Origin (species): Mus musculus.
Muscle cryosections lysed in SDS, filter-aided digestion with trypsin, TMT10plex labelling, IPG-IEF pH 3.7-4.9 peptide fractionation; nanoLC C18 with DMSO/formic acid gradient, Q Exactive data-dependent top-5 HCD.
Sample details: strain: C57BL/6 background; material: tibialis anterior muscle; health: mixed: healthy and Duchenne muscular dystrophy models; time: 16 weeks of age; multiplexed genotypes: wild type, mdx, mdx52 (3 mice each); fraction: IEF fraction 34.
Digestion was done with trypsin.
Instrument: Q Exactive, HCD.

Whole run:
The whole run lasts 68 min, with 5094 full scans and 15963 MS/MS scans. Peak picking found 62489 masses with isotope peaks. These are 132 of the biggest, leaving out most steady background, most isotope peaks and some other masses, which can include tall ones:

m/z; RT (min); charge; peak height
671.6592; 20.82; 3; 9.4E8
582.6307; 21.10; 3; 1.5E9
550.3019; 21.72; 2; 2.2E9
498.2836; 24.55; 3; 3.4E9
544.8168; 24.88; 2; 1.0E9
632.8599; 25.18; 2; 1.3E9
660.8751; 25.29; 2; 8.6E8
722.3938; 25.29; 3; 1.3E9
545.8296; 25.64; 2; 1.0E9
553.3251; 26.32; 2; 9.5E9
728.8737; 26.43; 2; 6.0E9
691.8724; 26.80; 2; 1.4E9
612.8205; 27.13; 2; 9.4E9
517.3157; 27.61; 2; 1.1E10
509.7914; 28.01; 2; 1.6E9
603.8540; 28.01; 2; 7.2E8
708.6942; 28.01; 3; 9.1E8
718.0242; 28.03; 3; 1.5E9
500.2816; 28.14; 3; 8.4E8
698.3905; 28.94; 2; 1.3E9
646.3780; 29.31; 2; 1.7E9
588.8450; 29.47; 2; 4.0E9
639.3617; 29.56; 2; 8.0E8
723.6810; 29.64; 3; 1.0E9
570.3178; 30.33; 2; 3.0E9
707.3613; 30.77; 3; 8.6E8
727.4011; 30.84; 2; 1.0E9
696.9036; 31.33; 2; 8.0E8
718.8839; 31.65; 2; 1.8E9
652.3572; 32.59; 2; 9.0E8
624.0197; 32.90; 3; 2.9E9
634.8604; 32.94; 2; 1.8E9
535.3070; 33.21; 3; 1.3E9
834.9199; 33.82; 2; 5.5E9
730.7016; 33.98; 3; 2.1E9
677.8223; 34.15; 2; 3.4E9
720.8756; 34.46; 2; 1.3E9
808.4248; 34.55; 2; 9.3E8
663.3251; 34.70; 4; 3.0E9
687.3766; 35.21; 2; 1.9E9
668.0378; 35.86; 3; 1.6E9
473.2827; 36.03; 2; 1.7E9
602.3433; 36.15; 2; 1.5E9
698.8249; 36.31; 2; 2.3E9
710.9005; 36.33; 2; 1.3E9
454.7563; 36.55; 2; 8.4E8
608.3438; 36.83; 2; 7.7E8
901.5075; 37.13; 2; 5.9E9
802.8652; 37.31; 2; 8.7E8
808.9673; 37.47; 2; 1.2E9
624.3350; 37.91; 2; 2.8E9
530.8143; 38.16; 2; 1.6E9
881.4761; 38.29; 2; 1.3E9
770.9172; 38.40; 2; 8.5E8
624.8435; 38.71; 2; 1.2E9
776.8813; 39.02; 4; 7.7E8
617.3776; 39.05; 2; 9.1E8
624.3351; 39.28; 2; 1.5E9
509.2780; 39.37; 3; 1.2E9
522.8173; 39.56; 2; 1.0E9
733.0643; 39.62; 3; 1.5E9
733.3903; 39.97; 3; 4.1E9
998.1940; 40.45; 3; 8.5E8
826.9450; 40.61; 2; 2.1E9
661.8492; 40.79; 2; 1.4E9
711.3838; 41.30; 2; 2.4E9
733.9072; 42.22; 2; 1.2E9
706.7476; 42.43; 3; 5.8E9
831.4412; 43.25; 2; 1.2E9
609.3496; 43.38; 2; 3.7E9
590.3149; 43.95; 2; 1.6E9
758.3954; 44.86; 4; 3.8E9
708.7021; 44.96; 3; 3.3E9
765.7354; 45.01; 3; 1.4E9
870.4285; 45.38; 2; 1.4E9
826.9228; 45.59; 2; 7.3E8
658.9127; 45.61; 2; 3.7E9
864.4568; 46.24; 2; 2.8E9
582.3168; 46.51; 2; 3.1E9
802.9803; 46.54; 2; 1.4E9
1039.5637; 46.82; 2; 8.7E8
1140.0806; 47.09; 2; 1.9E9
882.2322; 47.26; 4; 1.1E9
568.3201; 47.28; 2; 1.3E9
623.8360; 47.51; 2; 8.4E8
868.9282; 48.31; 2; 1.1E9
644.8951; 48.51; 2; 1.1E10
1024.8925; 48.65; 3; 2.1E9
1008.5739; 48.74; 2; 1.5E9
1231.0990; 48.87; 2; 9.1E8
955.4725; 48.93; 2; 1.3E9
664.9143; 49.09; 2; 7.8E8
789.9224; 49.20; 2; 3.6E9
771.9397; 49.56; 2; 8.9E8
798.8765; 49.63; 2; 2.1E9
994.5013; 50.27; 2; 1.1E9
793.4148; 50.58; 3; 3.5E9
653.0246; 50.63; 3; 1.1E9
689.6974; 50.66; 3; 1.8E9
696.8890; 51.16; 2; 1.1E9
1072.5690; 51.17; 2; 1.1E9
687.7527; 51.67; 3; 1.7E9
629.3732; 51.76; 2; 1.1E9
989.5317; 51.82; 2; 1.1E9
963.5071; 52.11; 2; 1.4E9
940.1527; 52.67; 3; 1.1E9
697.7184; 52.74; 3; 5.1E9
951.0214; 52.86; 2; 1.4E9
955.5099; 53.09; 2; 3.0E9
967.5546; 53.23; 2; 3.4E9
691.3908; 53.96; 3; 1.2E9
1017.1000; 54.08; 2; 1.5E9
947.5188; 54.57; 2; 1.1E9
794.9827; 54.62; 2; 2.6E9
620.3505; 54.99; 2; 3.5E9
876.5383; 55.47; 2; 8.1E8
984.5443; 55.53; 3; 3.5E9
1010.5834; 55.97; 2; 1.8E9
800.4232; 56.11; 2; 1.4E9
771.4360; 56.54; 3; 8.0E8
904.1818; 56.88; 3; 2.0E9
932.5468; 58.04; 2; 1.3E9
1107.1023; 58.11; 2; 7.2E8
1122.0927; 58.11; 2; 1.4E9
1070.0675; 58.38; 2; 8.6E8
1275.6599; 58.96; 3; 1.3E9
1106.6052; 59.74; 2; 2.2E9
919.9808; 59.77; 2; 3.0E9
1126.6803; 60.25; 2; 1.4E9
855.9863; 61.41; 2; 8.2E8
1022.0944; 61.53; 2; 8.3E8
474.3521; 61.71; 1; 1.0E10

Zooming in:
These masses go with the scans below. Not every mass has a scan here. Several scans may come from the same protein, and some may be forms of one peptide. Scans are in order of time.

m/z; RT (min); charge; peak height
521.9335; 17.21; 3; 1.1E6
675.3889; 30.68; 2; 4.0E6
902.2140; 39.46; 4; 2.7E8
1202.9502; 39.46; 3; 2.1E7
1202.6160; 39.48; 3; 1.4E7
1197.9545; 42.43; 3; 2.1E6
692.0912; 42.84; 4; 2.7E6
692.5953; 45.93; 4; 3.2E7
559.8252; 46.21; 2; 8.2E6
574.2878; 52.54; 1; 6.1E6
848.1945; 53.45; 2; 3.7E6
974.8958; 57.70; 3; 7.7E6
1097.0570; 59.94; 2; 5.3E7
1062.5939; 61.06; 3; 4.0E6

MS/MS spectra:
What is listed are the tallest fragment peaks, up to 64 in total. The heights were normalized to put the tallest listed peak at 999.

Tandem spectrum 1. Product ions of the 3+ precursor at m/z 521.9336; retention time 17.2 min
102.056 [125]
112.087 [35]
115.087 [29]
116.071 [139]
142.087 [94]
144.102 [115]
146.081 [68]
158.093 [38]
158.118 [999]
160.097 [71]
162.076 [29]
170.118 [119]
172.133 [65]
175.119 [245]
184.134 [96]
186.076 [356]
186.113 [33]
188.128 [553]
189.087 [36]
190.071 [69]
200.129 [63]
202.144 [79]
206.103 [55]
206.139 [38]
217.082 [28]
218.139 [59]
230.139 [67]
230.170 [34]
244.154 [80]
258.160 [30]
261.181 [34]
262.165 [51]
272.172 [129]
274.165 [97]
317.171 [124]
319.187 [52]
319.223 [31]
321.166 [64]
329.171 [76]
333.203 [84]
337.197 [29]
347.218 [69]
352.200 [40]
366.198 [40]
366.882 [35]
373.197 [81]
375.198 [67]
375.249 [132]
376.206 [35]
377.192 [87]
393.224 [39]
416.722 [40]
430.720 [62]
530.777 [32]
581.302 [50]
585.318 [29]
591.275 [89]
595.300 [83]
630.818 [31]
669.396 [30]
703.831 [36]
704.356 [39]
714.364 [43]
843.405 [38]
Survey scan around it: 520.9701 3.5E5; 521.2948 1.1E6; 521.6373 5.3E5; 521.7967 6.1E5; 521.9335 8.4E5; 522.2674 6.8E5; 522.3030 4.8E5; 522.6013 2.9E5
Best match: [+229.1629]-ERSEELSEAER (90%)
Source protein: Cytoglobin (Cygb, Q9CX80)
Explained peaks: E immonium 102.056, R-NH3 immonium 112.087, y1-NH3 158.093, y1 175.119, whole tag 230.170, b2++ 258.160, b4++ 366.198, y3 375.198, b5++ 430.720, b7++ 530.777, b3-NH3 585.318, y5 591.275, b8++ 595.300, b9++ 630.818, y6 704.356, b4-NH3 714.364, b5-NH3 843.405

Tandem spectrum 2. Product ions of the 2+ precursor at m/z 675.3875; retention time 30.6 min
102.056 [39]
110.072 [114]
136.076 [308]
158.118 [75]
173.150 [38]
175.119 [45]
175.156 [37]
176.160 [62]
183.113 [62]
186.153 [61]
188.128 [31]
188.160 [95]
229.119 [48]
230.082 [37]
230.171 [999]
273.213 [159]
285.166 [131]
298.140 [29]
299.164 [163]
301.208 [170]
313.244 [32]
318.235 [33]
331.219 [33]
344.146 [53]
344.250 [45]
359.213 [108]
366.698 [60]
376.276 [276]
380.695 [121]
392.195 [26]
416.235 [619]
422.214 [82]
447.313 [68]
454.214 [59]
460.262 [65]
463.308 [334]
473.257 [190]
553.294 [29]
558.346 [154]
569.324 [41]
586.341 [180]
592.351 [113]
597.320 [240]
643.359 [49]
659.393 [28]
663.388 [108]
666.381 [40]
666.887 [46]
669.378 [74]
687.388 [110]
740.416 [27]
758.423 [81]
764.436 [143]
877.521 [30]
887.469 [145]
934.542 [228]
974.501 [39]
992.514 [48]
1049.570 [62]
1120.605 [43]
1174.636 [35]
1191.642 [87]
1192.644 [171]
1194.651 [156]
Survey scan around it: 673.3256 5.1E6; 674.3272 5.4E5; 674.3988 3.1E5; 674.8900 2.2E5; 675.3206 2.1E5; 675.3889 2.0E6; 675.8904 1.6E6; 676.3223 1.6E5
Best match: [+229.1629]-AN[+0.9840]GLTAESK[+229.1629] (99%)
Source protein: SUN domain-containing protein 2 (Sun2, Q8BJS4)
Explained peaks: E immonium 102.056, whole tag 230.171, a1 273.213, b1 301.208, y1 376.276, b2 416.235, y2 463.308, b3 473.257, a4 558.346, b4 586.341, y3 592.351, a5 659.393, y4 663.388, parent-H2O++ 666.381, parent-H2O++ iso1 666.887, b5-H2O 669.378, b5 687.388, b6-H2O 740.416, b6 758.423, y5 764.436, y6 877.521, b7 887.469, y7 934.542, b8 974.501, y8 1049.570

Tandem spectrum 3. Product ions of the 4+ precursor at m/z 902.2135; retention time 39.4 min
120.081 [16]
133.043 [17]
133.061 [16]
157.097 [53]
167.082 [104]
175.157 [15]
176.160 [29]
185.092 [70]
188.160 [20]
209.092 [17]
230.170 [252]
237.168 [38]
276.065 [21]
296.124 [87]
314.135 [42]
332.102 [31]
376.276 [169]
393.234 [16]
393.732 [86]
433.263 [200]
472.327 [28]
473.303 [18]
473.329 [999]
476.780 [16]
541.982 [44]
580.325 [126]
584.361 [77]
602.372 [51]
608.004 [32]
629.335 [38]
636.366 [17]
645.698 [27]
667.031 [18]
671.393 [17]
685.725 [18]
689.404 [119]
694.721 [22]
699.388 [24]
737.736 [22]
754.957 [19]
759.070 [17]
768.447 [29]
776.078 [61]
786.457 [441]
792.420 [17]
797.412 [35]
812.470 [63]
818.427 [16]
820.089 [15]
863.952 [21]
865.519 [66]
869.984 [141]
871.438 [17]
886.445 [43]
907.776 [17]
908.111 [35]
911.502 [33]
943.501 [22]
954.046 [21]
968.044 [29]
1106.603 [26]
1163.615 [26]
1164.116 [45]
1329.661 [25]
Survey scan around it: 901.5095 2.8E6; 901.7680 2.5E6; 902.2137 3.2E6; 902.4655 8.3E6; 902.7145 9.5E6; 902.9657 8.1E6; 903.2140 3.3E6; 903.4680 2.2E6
Best match: [+229.1629]-YK[+229.1629]DSAQK[+229.1629]DDM[+15.9949]IFEDC[+57.0215]GNVPSEPK[+229.1629] (99%)
Source protein: Sodium/potassium-transporting ATPase subunit beta-1 (Atp1b1, P14094)
Explained peaks: F immonium 120.081, C(cam) immonium 133.043, int PS-CO 157.097, int PS-H2O 167.082, int PS 185.092, whole tag 230.170, y2++ 237.168, int DC[+57.0215] 276.065, int PSE-H2O 296.124, int PSE 314.135, int C[+57.0215]GN 332.102, y1 376.276, b1 393.234, y5++ 393.732, b3++ 433.263, y2 473.329, b4++ 476.780, b8+++ 541.982, b9+++ 580.325, y3-H2O 584.361, y3 602.372, b10+++ 629.335, b11+++ 667.031, y4-H2O 671.393, y4 689.404, b7++ 754.957, b13+++ 759.070, y5-H2O 768.447, y5 786.457, b14+++ 797.412, b8++ 812.470, b3 865.519, b9++ 869.984, b17+++ 907.776, b17+++ iso1 908.111, b10++ 943.501

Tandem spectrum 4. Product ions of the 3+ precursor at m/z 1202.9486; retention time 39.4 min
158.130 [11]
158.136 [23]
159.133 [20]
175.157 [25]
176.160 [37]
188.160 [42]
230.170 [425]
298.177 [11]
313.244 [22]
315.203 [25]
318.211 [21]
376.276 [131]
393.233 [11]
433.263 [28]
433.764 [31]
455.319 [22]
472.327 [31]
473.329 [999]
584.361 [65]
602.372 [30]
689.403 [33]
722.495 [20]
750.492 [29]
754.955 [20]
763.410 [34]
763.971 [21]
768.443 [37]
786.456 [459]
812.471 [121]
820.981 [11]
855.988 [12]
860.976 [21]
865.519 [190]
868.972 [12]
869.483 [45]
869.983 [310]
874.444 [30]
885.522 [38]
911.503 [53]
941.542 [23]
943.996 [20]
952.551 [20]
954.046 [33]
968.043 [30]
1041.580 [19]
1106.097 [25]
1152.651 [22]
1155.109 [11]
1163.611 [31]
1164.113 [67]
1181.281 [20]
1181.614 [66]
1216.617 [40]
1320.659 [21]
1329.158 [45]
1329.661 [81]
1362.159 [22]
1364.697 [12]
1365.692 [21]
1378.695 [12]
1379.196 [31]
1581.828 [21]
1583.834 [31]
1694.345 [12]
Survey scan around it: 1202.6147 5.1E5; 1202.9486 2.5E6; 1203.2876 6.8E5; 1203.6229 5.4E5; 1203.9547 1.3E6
Best match: [+229.1629]-YK[+229.1629]DSAQK[+229.1629]DDM[+15.9949]IFEDC[+57.0215]GNVPSEPK[+229.1629] selected as M+1 (99%)
Source protein: Sodium/potassium-transporting ATPase subunit beta-1 (Atp1b1, P14094)
Explained peaks: whole tag 230.170, y1 376.276, b1 393.233, b3++ 433.263, b3++ iso1 433.764, y2-H2O 455.319, y2 473.329, y3-H2O 584.361, y3 602.372, y4 689.403, a2 722.495, b2 750.492, b7++ 754.955, y5-H2O 768.443, y5 786.456, b8++ 812.471, b9-H2O++ 860.976, b3 865.519, b9++ 869.983, y6 885.522, b4 952.551, parent-CH4SO+++ 1181.281, parent-CH4SO+++ iso1 1181.614, y9 1216.617, y20-H2O++ 1362.159

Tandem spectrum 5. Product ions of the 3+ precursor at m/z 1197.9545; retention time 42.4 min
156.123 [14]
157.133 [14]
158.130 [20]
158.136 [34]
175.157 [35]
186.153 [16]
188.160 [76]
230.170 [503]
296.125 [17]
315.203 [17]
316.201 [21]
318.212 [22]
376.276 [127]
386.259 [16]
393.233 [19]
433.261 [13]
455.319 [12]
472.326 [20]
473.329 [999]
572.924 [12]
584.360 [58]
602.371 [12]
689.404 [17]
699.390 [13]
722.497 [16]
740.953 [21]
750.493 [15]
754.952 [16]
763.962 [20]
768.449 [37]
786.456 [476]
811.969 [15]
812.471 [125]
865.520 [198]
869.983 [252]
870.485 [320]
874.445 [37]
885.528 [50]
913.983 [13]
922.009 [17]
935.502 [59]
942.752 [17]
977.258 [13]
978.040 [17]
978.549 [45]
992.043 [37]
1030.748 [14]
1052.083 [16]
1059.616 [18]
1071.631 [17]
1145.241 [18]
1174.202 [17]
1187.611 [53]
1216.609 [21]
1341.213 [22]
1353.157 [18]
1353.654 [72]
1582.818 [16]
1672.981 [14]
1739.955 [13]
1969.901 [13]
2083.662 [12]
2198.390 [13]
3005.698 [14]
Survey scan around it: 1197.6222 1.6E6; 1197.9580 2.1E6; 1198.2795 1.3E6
Best match: [+229.1629]-YK[+229.1629]DSAQK[+229.1629]DDMIFEDC[+57.0215]GNVPSEPK[+229.1629] selected as M+2 (99%)
Source protein: Sodium/potassium-transporting ATPase subunit beta-1 (Atp1b1, P14094)
Explained peaks: whole tag 230.170, y1 376.276, b1 393.233, b3++ 433.261, y2-H2O 455.319, y2 473.329, y3-H2O 584.360, y3 602.371, y4 689.404, a2 722.497, b2 750.493, b7++ 754.952, y5-H2O 768.449, y5 786.456, b8++ 812.471, b3 865.520, b9++ 869.983, b9++ iso1 870.485, y6 885.528, b10++ 935.502, b11++ 992.043, b14++ 1187.611, y9 1216.609, b17++ 1353.157, b17++ iso1 1353.654

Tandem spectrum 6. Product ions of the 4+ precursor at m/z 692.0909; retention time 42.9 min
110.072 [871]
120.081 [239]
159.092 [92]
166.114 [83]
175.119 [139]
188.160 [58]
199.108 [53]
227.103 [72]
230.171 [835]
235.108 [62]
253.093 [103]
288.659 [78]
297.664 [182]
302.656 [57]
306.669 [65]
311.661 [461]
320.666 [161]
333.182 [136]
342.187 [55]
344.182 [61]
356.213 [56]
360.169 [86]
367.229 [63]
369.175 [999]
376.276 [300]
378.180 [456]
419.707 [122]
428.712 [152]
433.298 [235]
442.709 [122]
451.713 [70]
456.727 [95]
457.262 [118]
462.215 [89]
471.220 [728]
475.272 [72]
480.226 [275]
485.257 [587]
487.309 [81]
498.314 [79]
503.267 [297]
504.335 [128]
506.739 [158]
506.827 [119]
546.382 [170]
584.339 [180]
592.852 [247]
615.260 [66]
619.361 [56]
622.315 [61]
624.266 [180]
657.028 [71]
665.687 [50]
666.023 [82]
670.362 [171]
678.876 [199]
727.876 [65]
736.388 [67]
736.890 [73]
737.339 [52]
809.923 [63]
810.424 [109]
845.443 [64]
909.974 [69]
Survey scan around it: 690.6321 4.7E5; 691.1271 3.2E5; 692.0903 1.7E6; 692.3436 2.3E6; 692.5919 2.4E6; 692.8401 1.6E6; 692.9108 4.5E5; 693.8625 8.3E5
Best match: unidentified

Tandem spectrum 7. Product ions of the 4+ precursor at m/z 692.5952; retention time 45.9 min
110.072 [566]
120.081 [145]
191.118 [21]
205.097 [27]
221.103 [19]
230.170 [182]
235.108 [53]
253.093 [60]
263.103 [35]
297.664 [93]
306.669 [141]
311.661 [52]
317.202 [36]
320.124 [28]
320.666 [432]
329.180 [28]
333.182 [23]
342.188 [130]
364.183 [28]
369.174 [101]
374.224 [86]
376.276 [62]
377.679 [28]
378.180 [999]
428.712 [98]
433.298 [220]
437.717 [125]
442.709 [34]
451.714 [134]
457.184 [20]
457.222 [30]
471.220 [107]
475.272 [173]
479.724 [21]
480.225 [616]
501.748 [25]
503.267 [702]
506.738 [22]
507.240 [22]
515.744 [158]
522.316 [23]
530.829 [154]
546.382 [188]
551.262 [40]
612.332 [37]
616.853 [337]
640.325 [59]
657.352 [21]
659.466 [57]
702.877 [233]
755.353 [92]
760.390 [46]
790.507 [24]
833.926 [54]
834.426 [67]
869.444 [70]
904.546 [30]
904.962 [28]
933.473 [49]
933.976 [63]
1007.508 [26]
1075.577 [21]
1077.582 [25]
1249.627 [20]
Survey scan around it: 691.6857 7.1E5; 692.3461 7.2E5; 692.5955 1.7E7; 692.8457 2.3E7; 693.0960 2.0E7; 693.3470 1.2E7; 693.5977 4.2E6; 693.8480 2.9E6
Best match: [+229.1629]-SGEHDFGAAFDGDGDRNMILGK[+229.1629] (99%)
Source protein: Phosphoglucomutase-1 (Pgm1, Q9D0F9)
Explained peaks: H immonium 110.072, F immonium 120.081, int FG 205.097, whole tag 230.170, int DF-CO 235.108, int HD 253.093, int DF 263.103, b4-H2O++ 311.661, b1 317.202, int DFG 320.124, b4++ 320.666, b5-H2O++ 369.174, b2 374.224, y1 376.276, b5++ 378.180, y2 433.298, b6-H2O++ 442.709, b6++ 451.714, int HDFG 457.184, b7-H2O++ 471.220, a3 475.272, b7++ 480.225, b3 503.267, b8-H2O++ 506.738, b8-H2O++ iso1 507.240, b8++ 515.744, y7-NH3++ 522.316, y7++ 530.829, y3 546.382, b9++ 551.262, a4 612.332, y9++ 616.853, b4 640.325, y4 659.466, y11++ 702.877, b5 755.353, y12++ 760.390, y5 790.507, y13++ 833.926, y13++ iso1 834.426, y14++ 869.444, y6 904.546, y15++ 904.962, y16++ 933.473, y16++ iso1 933.976

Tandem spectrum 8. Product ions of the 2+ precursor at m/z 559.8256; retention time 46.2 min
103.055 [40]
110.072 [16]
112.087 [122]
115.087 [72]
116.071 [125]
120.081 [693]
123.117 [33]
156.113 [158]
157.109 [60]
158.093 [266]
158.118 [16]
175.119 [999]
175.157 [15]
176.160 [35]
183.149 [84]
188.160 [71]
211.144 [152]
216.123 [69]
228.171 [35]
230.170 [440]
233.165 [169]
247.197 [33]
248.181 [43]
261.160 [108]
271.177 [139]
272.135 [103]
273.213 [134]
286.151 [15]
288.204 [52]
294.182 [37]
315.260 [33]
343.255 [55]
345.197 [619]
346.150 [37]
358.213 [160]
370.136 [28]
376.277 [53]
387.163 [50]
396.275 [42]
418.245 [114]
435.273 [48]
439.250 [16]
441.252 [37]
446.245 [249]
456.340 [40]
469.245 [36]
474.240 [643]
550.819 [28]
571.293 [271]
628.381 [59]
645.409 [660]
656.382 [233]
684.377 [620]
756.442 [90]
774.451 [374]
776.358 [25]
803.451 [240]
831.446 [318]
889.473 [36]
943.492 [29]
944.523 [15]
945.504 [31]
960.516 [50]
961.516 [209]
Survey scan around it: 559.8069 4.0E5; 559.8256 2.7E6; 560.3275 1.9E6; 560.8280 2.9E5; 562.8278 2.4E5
Best match: [+229.1629]-DEPLFLR (99%)
Source protein: Nebulin-related-anchoring protein (Nrap, Q80XB4)
Explained peaks: R-NH3 immonium 112.087, F immonium 120.081, y1-H2O 157.109, y1-NH3 158.093, y1 175.119, int PL-CO 183.149, int PL 211.144, whole tag 230.170, int LF-CO 233.165, int LF 261.160, y2-NH3 271.177, y2 288.204, b1 345.197, int PLF 358.213, y3-NH3 418.245, y3 435.273, a2 446.245, b2 474.240, parent-H2O++ 550.819, b3 571.293, y5-NH3 628.381, y5 645.409, a4 656.382, b4 684.377, y6-H2O 756.442, y6 774.451, a5 803.451, b5 831.446, b6 944.523

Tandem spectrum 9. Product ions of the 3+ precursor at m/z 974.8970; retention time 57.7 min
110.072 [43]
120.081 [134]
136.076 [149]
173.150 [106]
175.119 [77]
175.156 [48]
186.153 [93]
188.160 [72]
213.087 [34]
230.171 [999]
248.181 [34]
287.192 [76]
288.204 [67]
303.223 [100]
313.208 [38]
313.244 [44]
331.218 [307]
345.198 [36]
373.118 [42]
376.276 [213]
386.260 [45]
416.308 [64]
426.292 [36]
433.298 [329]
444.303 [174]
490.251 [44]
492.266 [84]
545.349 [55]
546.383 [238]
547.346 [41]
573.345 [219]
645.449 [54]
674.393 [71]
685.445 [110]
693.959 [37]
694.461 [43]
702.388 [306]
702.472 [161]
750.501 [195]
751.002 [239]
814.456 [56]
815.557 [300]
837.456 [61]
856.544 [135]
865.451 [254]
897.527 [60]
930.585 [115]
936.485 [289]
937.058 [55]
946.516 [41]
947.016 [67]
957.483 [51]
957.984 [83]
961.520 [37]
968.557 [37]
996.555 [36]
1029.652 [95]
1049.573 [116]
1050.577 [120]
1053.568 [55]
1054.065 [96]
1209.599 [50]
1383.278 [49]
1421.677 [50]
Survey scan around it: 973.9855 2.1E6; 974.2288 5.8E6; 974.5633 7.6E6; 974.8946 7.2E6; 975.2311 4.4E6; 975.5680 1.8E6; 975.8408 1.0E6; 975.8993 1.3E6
Best match: [+229.1629]-TIEEYAIC[+57.0215]PDLK[+229.1629]VDLGVLGK[+229.1629] selected as M+2 (99%)
Source protein: Phosphoglucomutase-1 (Pgm1, Q9D0F9)
Explained peaks: Y immonium 136.076, int PD 213.087, whole tag 230.171, a1 303.223, b1 331.218, int C[+57.0215]PD 373.118, y1 376.276, a2 416.308, b2-H2O 426.292, y2 433.298, b2 444.303, a3 545.349, y3 546.383, b3 573.345, y4 645.449, a4 674.393, y5-NH3 685.445, y9++ 693.959, y9++ iso1 694.461, b4 702.388, y5 702.472, y10++ 750.501, y10++ iso1 751.002, y6 815.557, a5 837.456, y12++ 856.544, b5 865.451, int PDLK[+229.1629]VD 897.527, y7 930.585, b6 936.485, b12++ 946.516, b12++ iso1 947.016, parent-NH3+++ 968.557, y8 1029.652, b7 1049.573, b7 iso1 1050.577, b14++ 1053.568, b14++ iso1 1054.065, b8 1209.599, b10 1421.677

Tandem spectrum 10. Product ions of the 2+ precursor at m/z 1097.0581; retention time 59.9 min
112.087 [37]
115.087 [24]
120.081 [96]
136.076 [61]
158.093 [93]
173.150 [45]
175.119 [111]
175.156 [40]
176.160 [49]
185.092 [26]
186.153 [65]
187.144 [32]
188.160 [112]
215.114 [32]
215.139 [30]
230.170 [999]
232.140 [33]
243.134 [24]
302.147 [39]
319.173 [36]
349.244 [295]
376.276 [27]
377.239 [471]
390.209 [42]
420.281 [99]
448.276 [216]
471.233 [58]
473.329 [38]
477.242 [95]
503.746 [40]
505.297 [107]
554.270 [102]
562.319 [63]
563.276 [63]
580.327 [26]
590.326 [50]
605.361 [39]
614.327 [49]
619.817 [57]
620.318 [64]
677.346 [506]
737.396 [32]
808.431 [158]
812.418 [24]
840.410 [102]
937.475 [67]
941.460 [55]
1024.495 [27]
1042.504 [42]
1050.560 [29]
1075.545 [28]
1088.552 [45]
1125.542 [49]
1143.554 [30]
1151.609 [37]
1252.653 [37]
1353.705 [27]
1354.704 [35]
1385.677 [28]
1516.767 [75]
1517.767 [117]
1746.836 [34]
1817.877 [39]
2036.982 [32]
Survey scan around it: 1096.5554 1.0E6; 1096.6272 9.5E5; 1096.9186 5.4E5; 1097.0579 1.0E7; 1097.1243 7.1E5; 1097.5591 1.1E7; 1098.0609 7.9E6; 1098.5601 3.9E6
Best match: [+229.1629]-FAGGDYTTTIEAFISASGR (99%)
Source protein: Bifunctional glutamate/proline--tRNA ligase (Eprs1, Q8CGC7)
Explained peaks: R-NH3 immonium 112.087, F immonium 120.081, Y immonium 136.076, y1-NH3 158.093, y1 175.119, int TI-CO 187.144, y2-NH3 215.114, int TI 215.139, whole tag 230.170, y2 232.140, int IE 243.134, y3-NH3 302.147, y3 319.173, a1 349.244, b1 377.239, y4 390.209, a2 420.281, b2 448.276, y5 477.242, b3 505.297, b4 562.319, y6 590.326, b5 677.346, y7 737.396, y8 808.431, a6 812.418, b6 840.410, y9 937.475, b7 941.460, b8-H2O 1024.495, b8 1042.504, y10 1050.560, parent-NH3++ 1088.552, b9-H2O 1125.542, b9 1143.554, y11 1151.609, y12 1252.653, y13 1353.705, y13 iso1 1354.704, b11 1385.677, y14 1516.767, y14 iso1 1517.767

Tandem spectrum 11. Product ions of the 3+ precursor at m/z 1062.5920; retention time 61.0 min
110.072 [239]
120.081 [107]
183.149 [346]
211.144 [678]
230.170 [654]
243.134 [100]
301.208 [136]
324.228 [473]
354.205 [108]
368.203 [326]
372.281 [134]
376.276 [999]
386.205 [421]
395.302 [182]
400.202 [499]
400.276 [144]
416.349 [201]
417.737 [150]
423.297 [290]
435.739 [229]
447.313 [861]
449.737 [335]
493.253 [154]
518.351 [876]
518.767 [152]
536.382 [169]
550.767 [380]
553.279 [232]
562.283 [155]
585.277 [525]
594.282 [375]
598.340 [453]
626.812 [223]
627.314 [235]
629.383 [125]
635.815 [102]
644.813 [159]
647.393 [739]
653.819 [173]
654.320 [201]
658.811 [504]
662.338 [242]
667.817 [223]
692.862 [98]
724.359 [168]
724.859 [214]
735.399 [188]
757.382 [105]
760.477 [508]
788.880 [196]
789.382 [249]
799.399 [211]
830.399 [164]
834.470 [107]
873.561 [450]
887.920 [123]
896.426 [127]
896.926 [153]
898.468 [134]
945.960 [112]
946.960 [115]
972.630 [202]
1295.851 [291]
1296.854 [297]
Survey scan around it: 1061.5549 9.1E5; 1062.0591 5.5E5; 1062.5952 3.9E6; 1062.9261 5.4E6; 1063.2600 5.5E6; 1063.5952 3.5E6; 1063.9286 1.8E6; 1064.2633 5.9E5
Best match: [+229.1629]-AVM[+15.9949]DHVSDSFLETNVPLLVLIEAAK[+229.1629] (99%)
Source protein: Catenin alpha-1 (Ctnna1, P26231)
Explained peaks: H immonium 110.072, F immonium 120.081, int PL-CO 183.149, int PL 211.144, whole tag 230.170, int LE 243.134, b1 301.208, int PLL 324.228, a2 372.281, y1 376.276, b5++ 400.202, b2 400.276, int VPLL 423.297, y2 447.313, b6++ 449.737, b7++ 493.253, y3 518.351, int PLLVL 536.382, b8++ 550.767, b9-H2O++ 585.277, b9++ 594.282, b4-CH4SO 598.340, y4-H2O 629.383, y4 647.393, b10-H2O++ 658.811, b4 662.338, b10++ 667.817, b11++ 724.359, b11++ iso1 724.859, b5-CH4SO 735.399, y5 760.477, b12++ 788.880, b12++ iso1 789.382, b5 799.399, b13-H2O++ 830.399, b6-CH4SO 834.470, y6 873.561, b14-NH3++ 887.920, b14++ 896.426, b14++ iso1 896.926, b6 898.468, b15++ 945.960, y7 972.630, y10 1295.851, y10 iso1 1296.854

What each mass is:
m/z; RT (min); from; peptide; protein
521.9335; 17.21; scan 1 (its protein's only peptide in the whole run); [+229.1629]-ERSEELSEAER; Cygb (rests on one peptide)
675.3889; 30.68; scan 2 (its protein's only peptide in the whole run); [+229.1629]-AN[+0.9840]GLTAESK[+229.1629]; Sun2 (rests on one peptide)
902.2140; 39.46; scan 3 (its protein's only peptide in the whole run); [+229.1629]-YK[+229.1629]DSAQK[+229.1629]DDM[+15.9949]IFEDC[+57.0215]GNVPSEPK[+229.1629]; Atp1b1 (rests on one peptide)
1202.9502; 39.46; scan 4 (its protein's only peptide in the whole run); [+229.1629]-YK[+229.1629]DSAQK[+229.1629]DDM[+15.9949]IFEDC[+57.0215]GNVPSEPK[+229.1629] selected as M+1; Atp1b1 (rests on one peptide)
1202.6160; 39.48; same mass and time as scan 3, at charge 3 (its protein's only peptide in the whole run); [+229.1629]-YK[+229.1629]DSAQK[+229.1629]DDM[+15.9949]IFEDC[+57.0215]GNVPSEPK[+229.1629]; Atp1b1 (rests on one peptide)
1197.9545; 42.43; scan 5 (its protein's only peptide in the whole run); [+229.1629]-YK[+229.1629]DSAQK[+229.1629]DDMIFEDC[+57.0215]GNVPSEPK[+229.1629] selected as M+2; Atp1b1 (rests on one peptide)
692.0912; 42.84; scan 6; no label; -
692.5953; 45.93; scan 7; [+229.1629]-SGEHDFGAAFDGDGDRNMILGK[+229.1629]; Pgm1
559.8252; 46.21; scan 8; [+229.1629]-DEPLFLR; Nrap
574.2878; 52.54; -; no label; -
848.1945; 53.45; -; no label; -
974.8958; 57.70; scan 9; [+229.1629]-TIEEYAIC[+57.0215]PDLK[+229.1629]VDLGVLGK[+229.1629] selected as M+2; Pgm1
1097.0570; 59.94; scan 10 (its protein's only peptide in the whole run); [+229.1629]-FAGGDYTTTIEAFISASGR; Eprs1 (rests on one peptide)
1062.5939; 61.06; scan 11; [+229.1629]-AVM[+15.9949]DHVSDSFLETNVPLLVLIEAAK[+229.1629]; Ctnna1

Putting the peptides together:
- Scans 7 and 9: 2 peptides of Phosphoglucomutase-1 (Pgm1, Q9D0F9). These scans cover residues 153-172 and 278-299 of its 562 residues.